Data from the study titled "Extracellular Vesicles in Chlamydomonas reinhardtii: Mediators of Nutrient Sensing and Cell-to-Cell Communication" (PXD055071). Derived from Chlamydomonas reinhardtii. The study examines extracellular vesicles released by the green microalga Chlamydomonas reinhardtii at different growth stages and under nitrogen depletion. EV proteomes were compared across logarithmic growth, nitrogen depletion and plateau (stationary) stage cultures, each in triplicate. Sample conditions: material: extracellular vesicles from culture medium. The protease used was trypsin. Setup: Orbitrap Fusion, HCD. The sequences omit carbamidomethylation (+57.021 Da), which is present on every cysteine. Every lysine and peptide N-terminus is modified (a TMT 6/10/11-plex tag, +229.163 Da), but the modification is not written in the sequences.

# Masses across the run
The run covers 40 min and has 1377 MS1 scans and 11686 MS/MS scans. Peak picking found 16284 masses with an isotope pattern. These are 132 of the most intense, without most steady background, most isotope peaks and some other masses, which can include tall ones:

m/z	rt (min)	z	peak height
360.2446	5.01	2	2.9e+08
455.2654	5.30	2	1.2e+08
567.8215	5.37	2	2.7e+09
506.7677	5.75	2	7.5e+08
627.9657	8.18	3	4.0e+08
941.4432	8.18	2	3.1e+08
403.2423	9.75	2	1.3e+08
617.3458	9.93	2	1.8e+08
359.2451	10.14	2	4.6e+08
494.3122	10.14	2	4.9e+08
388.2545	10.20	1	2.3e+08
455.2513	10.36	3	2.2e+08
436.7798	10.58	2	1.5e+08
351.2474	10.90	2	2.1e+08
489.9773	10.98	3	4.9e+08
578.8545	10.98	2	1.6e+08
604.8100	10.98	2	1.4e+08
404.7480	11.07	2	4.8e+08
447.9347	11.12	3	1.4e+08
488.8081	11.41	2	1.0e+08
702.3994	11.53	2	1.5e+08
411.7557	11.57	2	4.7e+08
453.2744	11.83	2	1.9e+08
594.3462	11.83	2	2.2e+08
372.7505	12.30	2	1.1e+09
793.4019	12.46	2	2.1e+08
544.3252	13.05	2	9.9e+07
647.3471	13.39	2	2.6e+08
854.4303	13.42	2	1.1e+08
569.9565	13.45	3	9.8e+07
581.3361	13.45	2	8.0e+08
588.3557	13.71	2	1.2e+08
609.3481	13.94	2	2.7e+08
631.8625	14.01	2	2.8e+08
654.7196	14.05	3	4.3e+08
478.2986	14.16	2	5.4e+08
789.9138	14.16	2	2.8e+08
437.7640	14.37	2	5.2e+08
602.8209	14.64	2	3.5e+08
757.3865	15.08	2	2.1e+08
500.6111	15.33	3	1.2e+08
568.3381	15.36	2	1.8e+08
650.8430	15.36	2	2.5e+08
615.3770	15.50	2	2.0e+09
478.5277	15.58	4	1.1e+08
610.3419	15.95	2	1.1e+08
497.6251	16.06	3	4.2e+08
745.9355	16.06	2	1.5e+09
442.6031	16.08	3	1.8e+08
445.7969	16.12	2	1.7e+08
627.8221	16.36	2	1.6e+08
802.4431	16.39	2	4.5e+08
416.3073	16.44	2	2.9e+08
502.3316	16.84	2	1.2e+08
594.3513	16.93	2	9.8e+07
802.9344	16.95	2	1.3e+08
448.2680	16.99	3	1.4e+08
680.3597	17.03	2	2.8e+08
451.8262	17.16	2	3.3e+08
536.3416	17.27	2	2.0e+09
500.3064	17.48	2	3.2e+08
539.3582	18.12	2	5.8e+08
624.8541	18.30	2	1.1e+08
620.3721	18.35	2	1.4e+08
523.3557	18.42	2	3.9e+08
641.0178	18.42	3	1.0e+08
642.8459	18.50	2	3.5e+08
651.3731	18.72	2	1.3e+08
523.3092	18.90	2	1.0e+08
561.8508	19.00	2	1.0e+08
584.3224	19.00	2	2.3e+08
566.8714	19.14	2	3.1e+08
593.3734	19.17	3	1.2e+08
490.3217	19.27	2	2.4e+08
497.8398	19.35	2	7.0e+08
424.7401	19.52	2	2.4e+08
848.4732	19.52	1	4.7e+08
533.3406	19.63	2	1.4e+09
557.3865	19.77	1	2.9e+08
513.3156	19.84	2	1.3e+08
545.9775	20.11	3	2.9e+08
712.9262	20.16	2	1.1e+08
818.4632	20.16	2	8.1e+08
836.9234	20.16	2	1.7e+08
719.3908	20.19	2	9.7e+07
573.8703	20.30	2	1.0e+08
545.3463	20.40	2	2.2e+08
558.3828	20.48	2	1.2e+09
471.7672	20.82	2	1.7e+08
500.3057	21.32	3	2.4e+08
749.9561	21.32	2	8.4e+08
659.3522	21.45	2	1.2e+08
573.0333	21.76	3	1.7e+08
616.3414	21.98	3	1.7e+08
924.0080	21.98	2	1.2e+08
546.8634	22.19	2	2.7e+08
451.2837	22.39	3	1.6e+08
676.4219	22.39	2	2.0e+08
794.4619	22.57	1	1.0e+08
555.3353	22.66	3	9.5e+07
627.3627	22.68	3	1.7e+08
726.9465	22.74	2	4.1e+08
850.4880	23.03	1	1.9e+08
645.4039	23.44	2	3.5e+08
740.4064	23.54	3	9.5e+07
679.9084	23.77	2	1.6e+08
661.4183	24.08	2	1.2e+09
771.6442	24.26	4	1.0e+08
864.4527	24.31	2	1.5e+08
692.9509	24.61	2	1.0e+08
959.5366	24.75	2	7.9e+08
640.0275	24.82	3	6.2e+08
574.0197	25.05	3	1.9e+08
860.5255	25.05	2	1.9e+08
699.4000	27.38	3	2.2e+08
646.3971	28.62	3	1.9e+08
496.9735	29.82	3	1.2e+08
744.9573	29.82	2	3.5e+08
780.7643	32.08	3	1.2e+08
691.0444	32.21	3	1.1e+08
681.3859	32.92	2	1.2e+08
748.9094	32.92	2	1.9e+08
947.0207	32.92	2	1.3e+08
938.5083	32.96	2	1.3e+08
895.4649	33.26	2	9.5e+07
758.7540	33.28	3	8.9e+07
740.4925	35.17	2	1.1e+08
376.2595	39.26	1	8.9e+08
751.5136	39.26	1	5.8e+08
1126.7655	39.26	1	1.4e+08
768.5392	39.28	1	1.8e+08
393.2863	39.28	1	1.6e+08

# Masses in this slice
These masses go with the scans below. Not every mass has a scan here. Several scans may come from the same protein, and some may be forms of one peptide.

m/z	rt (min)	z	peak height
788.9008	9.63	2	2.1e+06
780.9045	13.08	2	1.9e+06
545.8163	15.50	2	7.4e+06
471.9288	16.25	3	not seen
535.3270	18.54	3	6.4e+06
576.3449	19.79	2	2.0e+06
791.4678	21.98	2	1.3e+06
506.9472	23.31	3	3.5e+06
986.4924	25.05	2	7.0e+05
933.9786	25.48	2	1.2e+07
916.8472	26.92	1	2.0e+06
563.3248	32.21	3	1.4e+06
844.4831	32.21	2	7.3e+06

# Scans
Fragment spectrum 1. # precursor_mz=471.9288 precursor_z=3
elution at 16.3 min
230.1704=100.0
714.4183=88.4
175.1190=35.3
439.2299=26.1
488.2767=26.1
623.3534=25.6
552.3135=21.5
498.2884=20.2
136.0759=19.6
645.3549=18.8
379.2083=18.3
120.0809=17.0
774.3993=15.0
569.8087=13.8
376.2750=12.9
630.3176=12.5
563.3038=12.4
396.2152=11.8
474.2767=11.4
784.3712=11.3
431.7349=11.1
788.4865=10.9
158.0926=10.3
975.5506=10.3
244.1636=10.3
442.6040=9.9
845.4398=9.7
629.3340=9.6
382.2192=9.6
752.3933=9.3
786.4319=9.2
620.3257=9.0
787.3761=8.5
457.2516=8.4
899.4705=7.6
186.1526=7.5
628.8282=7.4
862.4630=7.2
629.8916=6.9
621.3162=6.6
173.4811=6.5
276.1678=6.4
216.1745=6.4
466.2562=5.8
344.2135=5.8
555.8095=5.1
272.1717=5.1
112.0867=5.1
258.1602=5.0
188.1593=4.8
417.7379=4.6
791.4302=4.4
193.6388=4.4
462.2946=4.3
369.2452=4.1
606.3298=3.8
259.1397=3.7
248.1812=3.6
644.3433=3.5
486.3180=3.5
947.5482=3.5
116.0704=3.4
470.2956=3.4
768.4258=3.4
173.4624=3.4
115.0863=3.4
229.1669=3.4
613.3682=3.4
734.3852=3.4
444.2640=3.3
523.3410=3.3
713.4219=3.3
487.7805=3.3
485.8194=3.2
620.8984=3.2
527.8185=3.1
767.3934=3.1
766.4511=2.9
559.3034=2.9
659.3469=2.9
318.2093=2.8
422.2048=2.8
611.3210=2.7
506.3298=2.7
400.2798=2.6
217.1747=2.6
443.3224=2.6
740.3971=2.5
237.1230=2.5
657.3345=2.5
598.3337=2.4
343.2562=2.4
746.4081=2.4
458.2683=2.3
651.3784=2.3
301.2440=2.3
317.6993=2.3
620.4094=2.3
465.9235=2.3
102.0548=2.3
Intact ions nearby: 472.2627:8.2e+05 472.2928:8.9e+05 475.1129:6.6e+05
Fragment matches:
  175.1190 y1
  276.1678 y2
  439.2299 y3
  552.3135 y4
  623.3534 y5
  752.3933 y6
  899.4705 y7
  193.6388 b1^2
  258.1602 b2^2
  791.4302 b4
  396.2152 b4^2
  862.4630 b5
  431.7349 b5^2
  975.5506 b6
  488.2767 b6^2
  569.8087 b7^2
  620.3257 b8^2
  158.0926 y1-NH3
  259.1397 y2-NH3
  422.2048 y3-NH3
  606.3298 y5-NH3
  734.3852 y6-H2O
  498.2884 b2-NH3
  645.3549 b3-NH3
  774.3993 b4-NH3
  845.4398 b5-NH3
  611.3210 b8-H2O^2
  947.5482 a6
  465.9235 precursor-H2O^3
  466.2562 precursor-NH3^3
  102.0548 imm(E)
  112.0867 imm(R-NH3)
  120.0809 imm(F)
  136.0759 imm(Y)
  230.1704 whole tag
Interpretation: REFEALYTR
Conf.: 99%
From: arginine--tRNA ligase (CHLRE_03g143887v5, A0A2K3DV46)

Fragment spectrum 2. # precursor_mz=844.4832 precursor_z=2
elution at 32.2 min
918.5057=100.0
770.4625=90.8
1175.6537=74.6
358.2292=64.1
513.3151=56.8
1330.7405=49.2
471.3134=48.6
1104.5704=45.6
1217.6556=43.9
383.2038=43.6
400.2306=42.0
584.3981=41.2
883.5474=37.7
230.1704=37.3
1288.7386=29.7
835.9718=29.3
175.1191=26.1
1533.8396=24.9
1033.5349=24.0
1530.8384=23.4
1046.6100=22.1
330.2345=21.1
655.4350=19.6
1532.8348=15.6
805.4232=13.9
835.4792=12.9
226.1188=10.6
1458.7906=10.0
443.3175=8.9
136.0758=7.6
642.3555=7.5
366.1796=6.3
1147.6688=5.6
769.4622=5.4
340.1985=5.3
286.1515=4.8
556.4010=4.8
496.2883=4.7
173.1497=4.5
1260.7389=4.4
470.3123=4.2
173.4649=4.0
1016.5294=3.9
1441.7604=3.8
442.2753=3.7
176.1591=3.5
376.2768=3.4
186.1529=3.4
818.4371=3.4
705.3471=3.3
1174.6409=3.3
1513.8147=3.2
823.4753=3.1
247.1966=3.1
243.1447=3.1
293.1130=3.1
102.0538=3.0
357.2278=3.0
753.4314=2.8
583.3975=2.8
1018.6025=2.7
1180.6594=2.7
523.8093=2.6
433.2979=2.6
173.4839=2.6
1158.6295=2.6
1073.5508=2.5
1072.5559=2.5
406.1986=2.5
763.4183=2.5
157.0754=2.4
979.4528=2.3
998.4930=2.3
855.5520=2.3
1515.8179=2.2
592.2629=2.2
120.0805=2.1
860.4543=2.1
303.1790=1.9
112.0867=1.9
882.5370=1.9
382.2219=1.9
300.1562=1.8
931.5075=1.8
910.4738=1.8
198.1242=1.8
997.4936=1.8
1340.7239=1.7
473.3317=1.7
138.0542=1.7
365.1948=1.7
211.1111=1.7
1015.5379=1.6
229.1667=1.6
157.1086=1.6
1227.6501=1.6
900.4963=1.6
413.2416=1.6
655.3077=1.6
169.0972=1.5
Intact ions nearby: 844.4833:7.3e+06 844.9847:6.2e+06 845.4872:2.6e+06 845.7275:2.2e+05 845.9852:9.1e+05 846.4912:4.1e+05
Fragment matches:
  175.1191 y1
  303.1790 y2
  400.2306 y3
  513.3151 y4
  642.3555 y5
  805.4232 y6
  918.5057 y7
  1033.5349 y8
  1104.5704 y9
  1217.6556 y10
  1330.7405 y11
  358.2292 b1
  471.3134 b2
  584.3981 b3
  655.4350 b4
  770.4625 b5
  883.5474 b6
  1046.6100 b7
  1175.6537 b8
  1288.7386 b9
  157.1086 y1-H2O
  286.1515 y2-NH3
  382.2219 y3-H2O
  383.2038 y3-NH3
  496.2883 y4-NH3
  900.4963 y7-H2O
  753.4314 b5-NH3
  1158.6295 b8-NH3
  330.2345 a1
  443.3175 a2
  556.4010 a3
  855.5520 a6
  1260.7389 a9
  835.4792 precursor-H2O^2
  835.9718 precursor-NH3^2
  198.1242 internal PQ-CO
  226.1188 internal PQ
  293.1130 internal YE
  300.1562 internal LAD
  406.1986 internal LYE
  413.2416 internal LLAD
  102.0538 imm(E)
  112.0867 imm(R-NH3)
  136.0758 imm(Y)
  230.1704 whole tag
Interpretation: QLLADLYEIPQR
Conf.: 99%
From: Uncharacterized protein (CHLRE_06g260950v5, A0A2K3DMQ6)

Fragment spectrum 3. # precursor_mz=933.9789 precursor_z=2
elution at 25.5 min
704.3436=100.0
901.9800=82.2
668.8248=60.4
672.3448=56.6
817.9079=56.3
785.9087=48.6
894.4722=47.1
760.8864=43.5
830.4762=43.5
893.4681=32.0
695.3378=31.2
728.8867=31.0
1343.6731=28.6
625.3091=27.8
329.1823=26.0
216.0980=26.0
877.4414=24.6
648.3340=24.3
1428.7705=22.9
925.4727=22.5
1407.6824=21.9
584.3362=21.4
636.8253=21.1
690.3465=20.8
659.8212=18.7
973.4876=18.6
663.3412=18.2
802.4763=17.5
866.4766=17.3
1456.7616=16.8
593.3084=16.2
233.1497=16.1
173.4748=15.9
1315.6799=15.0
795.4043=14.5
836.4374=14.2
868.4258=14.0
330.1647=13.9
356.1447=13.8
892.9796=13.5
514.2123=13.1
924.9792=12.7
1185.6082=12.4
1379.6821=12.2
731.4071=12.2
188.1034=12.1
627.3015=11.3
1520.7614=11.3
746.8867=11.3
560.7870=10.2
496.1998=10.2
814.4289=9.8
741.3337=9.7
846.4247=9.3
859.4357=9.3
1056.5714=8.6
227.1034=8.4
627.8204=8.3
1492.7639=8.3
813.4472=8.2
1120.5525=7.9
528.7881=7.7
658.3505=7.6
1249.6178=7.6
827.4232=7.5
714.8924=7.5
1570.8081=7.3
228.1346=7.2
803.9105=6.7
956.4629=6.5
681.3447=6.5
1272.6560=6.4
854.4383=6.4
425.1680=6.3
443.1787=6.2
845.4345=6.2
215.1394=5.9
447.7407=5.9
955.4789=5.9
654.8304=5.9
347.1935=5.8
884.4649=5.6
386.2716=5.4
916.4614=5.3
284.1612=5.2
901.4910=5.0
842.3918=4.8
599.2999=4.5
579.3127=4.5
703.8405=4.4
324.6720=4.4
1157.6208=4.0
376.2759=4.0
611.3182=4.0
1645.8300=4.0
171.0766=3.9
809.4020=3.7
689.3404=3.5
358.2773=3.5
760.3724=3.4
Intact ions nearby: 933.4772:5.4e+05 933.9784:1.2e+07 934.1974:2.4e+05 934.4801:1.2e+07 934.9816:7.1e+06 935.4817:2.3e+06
Fragment matches:
  233.1497 y2
  347.1935 y3
  973.4876 y9
  386.2716 b1
  648.3340 b3
  795.4043 b4
  894.4722 b5
  560.7870 b7^2
  1249.6178 b8
  625.3091 b8^2
  668.8248 b9^2
  1407.6824 b10
  704.3436 b10^2
  1520.7614 b11
  760.8864 b11^2
  817.9079 b12^2
  868.4258 b13^2
  215.1394 y2-H2O
  329.1823 y3-H2O
  330.1647 y3-NH3
  955.4789 y9-H2O
  956.4629 y9-NH3
  584.3362 b3-CH4SO
  731.4071 b4-CH4SO
  830.4762 b5-CH4SO
  877.4414 b5-NH3
  1056.5714 b7-CH4SO
  1185.6082 b8-CH4SO
  659.8212 b9-H2O^2
  1343.6731 b10-CH4SO
  695.3378 b10-H2O^2
  1456.7616 b11-CH4SO
  1570.8081 b12-CH4SO
  809.4020 b12-NH3^2
  358.2773 a1
  866.4766 a5
  1379.6821 a10
  1492.7639 a11
  901.9800 precursor-CH4SO^2
  924.9792 precursor-H2O^2
  925.4727 precursor-NH3^2
  188.1034 internal NT-CO
  216.0980 internal NT
  227.1034 internal PE
  228.1346 internal IN
  356.1447 internal PEE
  443.1787 internal PEES
  514.2123 internal PEESA
  627.3015 internal PEESAI
Interpretation: RM[+15.9949]DFVPEESAINTL
Conf.: 99%
From: Uncharacterized protein (CHLRE_12g498250v5, A8JGK1)

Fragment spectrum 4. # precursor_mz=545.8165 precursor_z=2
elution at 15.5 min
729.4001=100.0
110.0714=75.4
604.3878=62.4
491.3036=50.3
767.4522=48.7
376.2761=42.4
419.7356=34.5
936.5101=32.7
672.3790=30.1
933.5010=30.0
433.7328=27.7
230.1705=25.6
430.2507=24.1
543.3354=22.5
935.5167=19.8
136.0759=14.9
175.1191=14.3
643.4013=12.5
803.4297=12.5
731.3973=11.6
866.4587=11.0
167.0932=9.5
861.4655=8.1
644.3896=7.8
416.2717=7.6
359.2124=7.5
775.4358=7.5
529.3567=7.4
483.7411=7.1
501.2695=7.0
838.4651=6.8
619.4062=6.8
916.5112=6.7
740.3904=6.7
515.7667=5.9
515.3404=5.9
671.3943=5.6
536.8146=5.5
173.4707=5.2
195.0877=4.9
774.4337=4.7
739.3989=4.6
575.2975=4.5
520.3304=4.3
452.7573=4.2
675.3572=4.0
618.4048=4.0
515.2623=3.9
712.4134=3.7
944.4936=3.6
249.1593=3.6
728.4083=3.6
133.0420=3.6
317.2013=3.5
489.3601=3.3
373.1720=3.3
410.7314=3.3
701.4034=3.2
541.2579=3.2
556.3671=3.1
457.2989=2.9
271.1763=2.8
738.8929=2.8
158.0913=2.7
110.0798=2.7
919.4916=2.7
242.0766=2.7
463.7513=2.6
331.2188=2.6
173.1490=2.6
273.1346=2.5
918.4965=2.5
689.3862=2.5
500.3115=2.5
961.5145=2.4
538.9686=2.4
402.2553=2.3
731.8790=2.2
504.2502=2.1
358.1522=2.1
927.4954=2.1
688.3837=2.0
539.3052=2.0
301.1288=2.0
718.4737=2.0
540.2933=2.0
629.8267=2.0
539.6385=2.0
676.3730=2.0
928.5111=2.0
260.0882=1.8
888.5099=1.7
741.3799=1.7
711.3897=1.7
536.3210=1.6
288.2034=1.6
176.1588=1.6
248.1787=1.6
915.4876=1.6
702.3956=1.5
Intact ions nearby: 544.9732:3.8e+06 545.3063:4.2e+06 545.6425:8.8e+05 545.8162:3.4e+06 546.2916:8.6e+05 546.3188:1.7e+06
Fragment matches:
  175.1191 y1
  288.2034 y2
  675.3572 y5
  774.4337 y6
  317.2013 b1
  416.2717 b2
  529.3567 b3
  643.4013 b4
  803.4297 b5
  916.5112 b6
  158.0913 y1-NH3
  271.1763 y2-NH3
  775.4358 a5
  536.8146 precursor-H2O^2
  133.0420 imm(C(cam))
  230.1705 whole tag
Interpretation: SVINCLR
Conf.: 90%
From: Uncharacterized protein (CHLRE_06g260950v5, A0A2K3DMQ6)

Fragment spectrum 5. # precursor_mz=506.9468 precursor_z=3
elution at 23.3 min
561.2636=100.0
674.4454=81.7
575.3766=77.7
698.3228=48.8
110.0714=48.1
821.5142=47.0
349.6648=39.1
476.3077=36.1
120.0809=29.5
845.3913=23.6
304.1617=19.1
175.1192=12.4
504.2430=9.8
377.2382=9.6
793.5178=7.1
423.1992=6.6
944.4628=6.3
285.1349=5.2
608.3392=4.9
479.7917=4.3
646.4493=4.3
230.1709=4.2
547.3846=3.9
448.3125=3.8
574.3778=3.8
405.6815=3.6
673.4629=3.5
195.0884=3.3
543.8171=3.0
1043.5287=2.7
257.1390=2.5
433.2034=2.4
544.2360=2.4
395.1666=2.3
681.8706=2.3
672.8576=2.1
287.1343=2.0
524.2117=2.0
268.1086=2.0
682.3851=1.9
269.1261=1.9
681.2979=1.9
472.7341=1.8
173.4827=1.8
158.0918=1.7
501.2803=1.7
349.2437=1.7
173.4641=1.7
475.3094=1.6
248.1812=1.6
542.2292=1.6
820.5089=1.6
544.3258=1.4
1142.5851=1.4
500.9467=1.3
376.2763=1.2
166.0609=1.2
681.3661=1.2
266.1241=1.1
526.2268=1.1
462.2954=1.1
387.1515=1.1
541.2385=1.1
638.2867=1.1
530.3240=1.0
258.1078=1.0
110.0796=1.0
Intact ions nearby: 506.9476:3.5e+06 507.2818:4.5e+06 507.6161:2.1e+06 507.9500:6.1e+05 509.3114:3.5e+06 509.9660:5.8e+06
Fragment matches:
  175.1192 y1
  304.1617 y2
  433.2034 y3
  504.2430 y4
  561.2636 y5
  698.3228 y6
  349.6648 y6^2
  845.3913 y7
  423.1992 y7^2
  944.4628 y8
  472.7341 y8^2
  1043.5287 y9
  377.2382 b1
  476.3077 b2
  575.3766 b3
  674.4454 b4
  821.5142 b5
  479.7917 b6^2
  543.8171 b8^2
  608.3392 b9^2
  672.8576 b10^2
  158.0918 y1-NH3
  287.1343 y2-NH3
  544.2360 y5-NH3
  681.2979 y6-NH3
  349.2437 a1
  448.3125 a2
  547.3846 a3
  646.4493 a4
  793.5178 a5
  500.9467 precursor-H2O^3
  195.0884 internal HG
  257.1390 internal FH-CO
  258.1078 internal GAE
  266.1241 internal HGA
  285.1349 internal FH
  387.1515 internal GAEE
  395.1666 internal HGAE
  110.0714 imm(H)
  120.0809 imm(F)
  230.1709 whole tag
  501.2803 precursor-H2O^3 iso1
Interpretation: FVVVFHGAEER
Conf.: 99%
From: Uncharacterized protein (CHLRE_06g260950v5, A0A2K3DMQ6)

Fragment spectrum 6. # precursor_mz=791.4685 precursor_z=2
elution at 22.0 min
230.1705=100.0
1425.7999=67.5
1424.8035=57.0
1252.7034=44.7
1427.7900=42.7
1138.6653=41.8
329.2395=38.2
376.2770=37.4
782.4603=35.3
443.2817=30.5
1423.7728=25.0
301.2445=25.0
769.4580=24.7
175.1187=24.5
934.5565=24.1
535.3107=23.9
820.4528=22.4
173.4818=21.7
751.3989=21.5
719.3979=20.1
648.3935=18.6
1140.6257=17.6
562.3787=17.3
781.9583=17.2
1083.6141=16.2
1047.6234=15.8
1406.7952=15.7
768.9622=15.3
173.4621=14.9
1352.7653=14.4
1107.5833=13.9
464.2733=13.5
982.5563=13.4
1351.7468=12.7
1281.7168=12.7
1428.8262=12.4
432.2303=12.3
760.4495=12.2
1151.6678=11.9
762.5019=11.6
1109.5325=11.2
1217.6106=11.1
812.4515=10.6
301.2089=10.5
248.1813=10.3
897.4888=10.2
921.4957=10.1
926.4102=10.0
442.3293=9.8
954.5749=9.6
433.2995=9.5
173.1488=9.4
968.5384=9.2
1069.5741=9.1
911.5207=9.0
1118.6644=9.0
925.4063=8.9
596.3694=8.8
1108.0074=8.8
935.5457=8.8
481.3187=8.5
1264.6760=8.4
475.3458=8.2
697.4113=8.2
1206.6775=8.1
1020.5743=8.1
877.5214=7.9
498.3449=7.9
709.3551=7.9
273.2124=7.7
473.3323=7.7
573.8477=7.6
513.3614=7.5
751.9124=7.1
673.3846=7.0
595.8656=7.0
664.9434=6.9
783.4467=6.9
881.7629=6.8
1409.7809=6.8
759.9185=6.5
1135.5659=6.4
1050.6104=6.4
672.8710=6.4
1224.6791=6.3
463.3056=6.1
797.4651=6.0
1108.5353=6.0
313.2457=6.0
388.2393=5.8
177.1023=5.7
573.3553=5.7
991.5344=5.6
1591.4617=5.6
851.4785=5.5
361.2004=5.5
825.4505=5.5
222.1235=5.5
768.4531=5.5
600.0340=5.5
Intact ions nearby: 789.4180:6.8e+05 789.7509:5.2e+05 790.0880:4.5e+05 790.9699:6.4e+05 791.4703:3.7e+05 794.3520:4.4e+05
Fragment matches:
  376.2770 y1
  433.2995 y2
  596.3694 y3
  697.4113 y4
  897.4888 y6
  968.5384 y7
  1069.5741 y8
  1140.6257 y9
  329.2395 b1
  442.3293 b2
  513.3614 b3
  1206.6775 b10
  301.2445 a1
  782.4603 precursor-H2O^2
  230.1705 whole tag
Interpretation: VIATAAETYGK
Conf.: 99%
From: Ketoreductase domain-containing protein (CHLRE_01g028600v5, A8HQC2)

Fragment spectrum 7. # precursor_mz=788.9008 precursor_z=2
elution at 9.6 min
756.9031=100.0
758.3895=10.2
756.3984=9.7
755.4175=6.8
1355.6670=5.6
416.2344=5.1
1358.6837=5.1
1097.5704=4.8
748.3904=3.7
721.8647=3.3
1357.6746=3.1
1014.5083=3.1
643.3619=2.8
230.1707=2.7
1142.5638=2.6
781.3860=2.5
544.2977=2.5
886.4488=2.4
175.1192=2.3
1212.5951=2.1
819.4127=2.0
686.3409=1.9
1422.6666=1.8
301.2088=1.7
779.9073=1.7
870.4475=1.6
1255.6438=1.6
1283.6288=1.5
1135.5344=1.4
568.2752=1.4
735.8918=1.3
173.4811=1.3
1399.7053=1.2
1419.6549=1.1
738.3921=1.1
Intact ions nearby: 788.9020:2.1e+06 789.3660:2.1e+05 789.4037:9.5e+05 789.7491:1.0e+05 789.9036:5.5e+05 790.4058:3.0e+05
Fragment matches:
  175.1192 y1
  819.4127 y6
  301.2088 b1
  416.2344 b2
  544.2977 b3
  643.3619 b4
  758.3895 b5
  886.4488 b6
  1014.5083 b7
  1142.5638 b8
  1255.6438 b9
  755.4175 y6-CH4SO
  870.4475 y7-CH4SO
  1097.5704 y9-CH4SO
  1212.5951 y10-CH4SO
  756.9031 precursor-CH4SO^2
  230.1707 whole tag
Interpretation: ADQVDQQQLM[+15.9949]R
Conf.: 99%
From: Uncharacterized protein (CHLRE_06g260950v5, A0A2K3DMQ6)

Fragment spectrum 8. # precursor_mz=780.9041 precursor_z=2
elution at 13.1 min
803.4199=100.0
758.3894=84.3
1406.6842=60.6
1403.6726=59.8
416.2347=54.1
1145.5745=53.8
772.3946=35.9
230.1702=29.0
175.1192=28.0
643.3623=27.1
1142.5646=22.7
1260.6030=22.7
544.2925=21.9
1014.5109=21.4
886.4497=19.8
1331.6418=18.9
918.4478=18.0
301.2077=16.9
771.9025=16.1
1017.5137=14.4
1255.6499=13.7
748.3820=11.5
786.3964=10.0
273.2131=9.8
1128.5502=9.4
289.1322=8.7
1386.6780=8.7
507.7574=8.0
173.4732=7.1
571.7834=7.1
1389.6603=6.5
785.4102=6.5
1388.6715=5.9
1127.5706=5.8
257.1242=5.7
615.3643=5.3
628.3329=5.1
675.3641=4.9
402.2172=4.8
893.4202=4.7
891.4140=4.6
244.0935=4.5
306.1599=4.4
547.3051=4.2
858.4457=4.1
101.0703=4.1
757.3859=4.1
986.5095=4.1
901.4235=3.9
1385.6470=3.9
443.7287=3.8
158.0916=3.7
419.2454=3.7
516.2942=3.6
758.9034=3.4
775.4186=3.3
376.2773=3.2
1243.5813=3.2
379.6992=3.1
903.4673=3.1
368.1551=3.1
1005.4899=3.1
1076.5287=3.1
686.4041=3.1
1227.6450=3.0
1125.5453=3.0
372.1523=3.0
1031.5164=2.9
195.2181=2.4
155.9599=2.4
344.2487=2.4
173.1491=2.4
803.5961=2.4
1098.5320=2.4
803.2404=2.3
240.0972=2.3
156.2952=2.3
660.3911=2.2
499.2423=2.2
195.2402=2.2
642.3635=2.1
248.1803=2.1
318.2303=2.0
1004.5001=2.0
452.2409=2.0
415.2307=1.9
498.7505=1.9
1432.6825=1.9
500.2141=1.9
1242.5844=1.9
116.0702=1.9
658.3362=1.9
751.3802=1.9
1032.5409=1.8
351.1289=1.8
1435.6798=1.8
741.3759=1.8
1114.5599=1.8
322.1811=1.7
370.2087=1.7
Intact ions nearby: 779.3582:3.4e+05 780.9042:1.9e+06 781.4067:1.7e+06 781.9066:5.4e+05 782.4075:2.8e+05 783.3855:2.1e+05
Compared with scan 7, the neutral mass is about 15.99 Da lighter. Recurring here: that scan's b3, b4, b5, b6, b7, b8, b9 and y1. Moved by the same mass: that scan's y6 to 803.4199.
Fragment matches:
  175.1192 y1
  306.1599 y2
  419.2454 y3
  547.3051 y4
  675.3641 y5
  803.4199 y6
  402.2172 y6^2
  918.4478 y7
  1017.5137 y8
  1145.5745 y9
  1260.6030 y10
  301.2077 b1
  416.2347 b2
  544.2925 b3
  643.3623 b4
  758.3894 b5
  886.4497 b6
  1014.5109 b7
  1142.5646 b8
  1255.6499 b9
  158.0916 y1-NH3
  289.1322 y2-NH3
  658.3362 y5-NH3
  786.3964 y6-NH3
  901.4235 y7-NH3
  1127.5706 y9-H2O
  1128.5502 y9-NH3
  1242.5844 y10-H2O
  1243.5813 y10-NH3
  1125.5453 b8-NH3
  273.2131 a1
  516.2942 a3
  615.3643 a4
  986.5095 a7
  771.9025 precursor-H2O^2
  772.3946 precursor-NH3^2
  244.0935 internal DQ
  257.1242 internal QQ
  370.2087 internal QQL
  372.1523 internal DQQ
  500.2141 internal DQQQ
  101.0703 imm(Q)
  230.1702 whole tag
Interpretation: ADQVDQQQLMR
Conf.: 99%
From: Uncharacterized protein (CHLRE_06g260950v5, A0A2K3DMQ6)

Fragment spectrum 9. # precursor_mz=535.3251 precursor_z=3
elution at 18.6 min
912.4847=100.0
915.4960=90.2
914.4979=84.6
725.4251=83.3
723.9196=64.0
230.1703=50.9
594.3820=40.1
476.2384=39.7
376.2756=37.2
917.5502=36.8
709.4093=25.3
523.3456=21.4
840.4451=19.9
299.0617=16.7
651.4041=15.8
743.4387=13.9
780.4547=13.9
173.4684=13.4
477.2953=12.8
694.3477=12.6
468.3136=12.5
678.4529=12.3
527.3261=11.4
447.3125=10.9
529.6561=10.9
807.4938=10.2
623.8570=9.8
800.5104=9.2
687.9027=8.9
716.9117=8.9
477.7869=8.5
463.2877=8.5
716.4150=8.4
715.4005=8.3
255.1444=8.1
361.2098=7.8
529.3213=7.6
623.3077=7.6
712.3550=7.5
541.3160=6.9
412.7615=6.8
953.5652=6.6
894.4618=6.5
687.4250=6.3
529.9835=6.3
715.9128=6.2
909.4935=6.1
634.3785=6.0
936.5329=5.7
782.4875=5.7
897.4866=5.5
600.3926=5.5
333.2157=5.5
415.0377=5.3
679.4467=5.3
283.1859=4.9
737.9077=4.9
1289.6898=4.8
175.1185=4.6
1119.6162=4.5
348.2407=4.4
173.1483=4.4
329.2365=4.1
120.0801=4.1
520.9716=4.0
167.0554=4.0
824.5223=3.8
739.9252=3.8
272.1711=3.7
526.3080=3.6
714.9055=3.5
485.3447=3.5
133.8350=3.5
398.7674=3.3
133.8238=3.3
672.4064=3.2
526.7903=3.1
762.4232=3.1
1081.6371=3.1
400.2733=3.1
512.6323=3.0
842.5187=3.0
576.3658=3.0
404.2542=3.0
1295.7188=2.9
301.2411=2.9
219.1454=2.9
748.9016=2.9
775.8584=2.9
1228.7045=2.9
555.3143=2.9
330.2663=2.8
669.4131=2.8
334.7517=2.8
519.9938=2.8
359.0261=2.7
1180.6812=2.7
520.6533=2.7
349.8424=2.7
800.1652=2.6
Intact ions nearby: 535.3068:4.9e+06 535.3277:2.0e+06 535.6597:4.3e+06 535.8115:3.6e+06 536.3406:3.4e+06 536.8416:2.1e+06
Fragment matches:
  376.2756 y1
  523.3456 y2
  651.4041 y3
  780.4547 y4
  909.4935 y5
  1119.6162 y7
  329.2365 b1
  485.3447 b2
  348.2407 b4^2
  824.5223 b5
  412.7615 b5^2
  953.5652 b6
  1081.6371 b7
  541.3160 b7^2
  1228.7045 b8
  634.3785 y3-NH3
  762.4232 y4-H2O
  468.3136 b2-NH3
  283.1859 b3-NH3^2
  678.4529 b4-NH3
  807.4938 b5-NH3
  404.2542 b5-NH3^2
  936.5329 b6-NH3
  301.2411 a1
  529.3213 precursor-H2O^3
  529.6561 precursor-NH3^3
  120.0801 imm(F)
  230.1703 whole tag
Interpretation: VRPLEEQFK
Conf.: 99%
From: Uncharacterized protein (CHLRE_06g260950v5, A0A2K3DMQ6)

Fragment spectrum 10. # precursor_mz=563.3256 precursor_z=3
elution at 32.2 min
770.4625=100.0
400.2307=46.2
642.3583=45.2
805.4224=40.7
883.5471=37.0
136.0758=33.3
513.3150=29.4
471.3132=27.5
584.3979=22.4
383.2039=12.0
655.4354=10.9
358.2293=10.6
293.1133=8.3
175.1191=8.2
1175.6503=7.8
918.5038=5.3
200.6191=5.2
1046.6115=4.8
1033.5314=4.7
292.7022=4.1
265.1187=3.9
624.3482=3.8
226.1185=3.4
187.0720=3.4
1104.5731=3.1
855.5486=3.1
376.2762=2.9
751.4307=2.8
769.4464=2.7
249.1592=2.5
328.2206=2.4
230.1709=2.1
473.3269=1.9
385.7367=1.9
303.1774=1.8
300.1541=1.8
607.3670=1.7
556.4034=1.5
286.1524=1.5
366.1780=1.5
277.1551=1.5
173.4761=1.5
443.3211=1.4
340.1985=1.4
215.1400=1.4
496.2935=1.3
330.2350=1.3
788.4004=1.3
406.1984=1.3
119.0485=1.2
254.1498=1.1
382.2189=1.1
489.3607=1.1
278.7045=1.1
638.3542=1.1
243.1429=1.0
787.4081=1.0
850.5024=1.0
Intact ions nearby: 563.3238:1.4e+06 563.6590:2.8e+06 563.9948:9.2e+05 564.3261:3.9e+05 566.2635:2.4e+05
Same neutral mass as scan 2, at another charge and at about the same time. The peaks in common include that scan's y2, y3, y4, y5, y6, y7, y8 and y9.
Fragment matches:
  175.1191 y1
  303.1774 y2
  400.2307 y3
  200.6191 y3^2
  513.3150 y4
  642.3583 y5
  805.4224 y6
  918.5038 y7
  1033.5314 y8
  1104.5731 y9
  358.2293 b1
  471.3132 b2
  584.3979 b3
  655.4354 b4
  770.4625 b5
  883.5471 b6
  1046.6115 b7
  1175.6503 b8
  286.1524 y2-NH3
  382.2189 y3-H2O
  383.2039 y3-NH3
  496.2935 y4-NH3
  624.3482 y5-H2O
  787.4081 y6-H2O
  788.4004 y6-NH3
  330.2350 a1
  443.3211 a2
  556.4034 a3
  855.5486 a6
  187.0720 internal AD
  226.1185 internal PQ
  249.1592 internal LY-CO
  265.1187 internal YE-CO
  277.1551 internal LY
  293.1133 internal YE
  300.1541 internal LAD
  406.1984 internal LYE
  136.0758 imm(Y)
  230.1709 whole tag
Interpretation: QLLADLYEIPQR
Conf.: 99%
From: Uncharacterized protein (CHLRE_06g260950v5, A0A2K3DMQ6)

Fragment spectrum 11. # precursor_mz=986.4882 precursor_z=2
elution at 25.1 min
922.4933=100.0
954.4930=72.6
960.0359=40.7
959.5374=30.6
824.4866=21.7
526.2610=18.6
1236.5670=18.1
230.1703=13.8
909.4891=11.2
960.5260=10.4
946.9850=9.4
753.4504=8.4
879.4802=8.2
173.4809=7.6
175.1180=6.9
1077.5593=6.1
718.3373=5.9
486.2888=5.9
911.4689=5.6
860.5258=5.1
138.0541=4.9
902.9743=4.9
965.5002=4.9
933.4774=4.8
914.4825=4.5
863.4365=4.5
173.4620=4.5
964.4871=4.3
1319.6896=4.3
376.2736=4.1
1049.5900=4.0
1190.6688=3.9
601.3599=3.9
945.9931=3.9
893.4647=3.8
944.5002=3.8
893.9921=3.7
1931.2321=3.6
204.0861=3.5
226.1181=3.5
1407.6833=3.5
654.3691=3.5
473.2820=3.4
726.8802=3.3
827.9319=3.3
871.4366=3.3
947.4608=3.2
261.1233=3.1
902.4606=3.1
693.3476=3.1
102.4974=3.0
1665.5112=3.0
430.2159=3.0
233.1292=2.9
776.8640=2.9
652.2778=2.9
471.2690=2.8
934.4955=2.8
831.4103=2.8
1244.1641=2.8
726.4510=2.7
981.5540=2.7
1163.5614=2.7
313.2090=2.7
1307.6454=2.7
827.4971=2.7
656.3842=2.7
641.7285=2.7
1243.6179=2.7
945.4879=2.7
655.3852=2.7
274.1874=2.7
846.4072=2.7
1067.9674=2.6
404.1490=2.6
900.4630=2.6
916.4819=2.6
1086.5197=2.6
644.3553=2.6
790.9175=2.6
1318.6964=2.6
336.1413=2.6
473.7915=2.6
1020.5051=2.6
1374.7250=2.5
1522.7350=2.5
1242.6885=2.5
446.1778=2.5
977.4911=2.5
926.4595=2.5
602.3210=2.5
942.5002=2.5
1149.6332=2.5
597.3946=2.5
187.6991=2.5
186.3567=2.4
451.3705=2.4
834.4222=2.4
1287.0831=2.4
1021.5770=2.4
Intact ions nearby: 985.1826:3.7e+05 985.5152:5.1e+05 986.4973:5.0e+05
Fragment matches:
  175.1180 y1
  473.2820 y4
  602.3210 y5
  863.4365 y7
  964.4871 y8
  1077.5593 y9
  1190.6688 y10
  1319.6896 y11
  846.4072 y7-NH3
  947.4608 y8-NH3
  831.4103 b5-CH4SO
  954.4930 precursor-CH4SO^2
  977.4911 precursor-H2O^2
  230.1703 whole tag
Interpretation: M[+15.9949]M[+15.9949]EEIITNFEAVQR
Conf.: 90%
From: Uncharacterized protein (CHLRE_06g260950v5, A0A2K3DMQ6)

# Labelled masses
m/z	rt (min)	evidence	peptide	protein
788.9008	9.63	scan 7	ADQVDQQQLM[+15.9949]R	Uncharacterized protein (A0A2K3DMQ6)
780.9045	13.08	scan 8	ADQVDQQQLMR	Uncharacterized protein (A0A2K3DMQ6)
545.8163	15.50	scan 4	SVINCLR	Uncharacterized protein (A0A2K3DMQ6)
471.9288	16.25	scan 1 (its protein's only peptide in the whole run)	REFEALYTR	arginine--tRNA ligase (A0A2K3DV46) (rests on one peptide)
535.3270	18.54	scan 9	VRPLEEQFK	Uncharacterized protein (A0A2K3DMQ6)
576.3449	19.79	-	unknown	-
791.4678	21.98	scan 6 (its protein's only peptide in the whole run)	VIATAAETYGK	Ketoreductase domain-containing protein (A8HQC2) (rests on one peptide)
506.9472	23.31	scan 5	FVVVFHGAEER	Uncharacterized protein (A0A2K3DMQ6)
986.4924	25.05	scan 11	M[+15.9949]M[+15.9949]EEIITNFEAVQR	Uncharacterized protein (A0A2K3DMQ6)
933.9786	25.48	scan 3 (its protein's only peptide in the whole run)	RM[+15.9949]DFVPEESAINTL	Uncharacterized protein (A8JGK1) (rests on one peptide)
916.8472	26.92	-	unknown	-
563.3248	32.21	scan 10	QLLADLYEIPQR	Uncharacterized protein (A0A2K3DMQ6)
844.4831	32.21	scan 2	QLLADLYEIPQR	Uncharacterized protein (A0A2K3DMQ6)

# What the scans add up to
- Scans 2, 4, 5, 7, 8, 9, 10 and 11: 6 peptides of Uncharacterized protein (CHLRE_06g260950v5, A0A2K3DMQ6). These scans cover residues 217-225, 281-291, 386-392, 405-415, 465-476 and 519-532 of its 590 residues.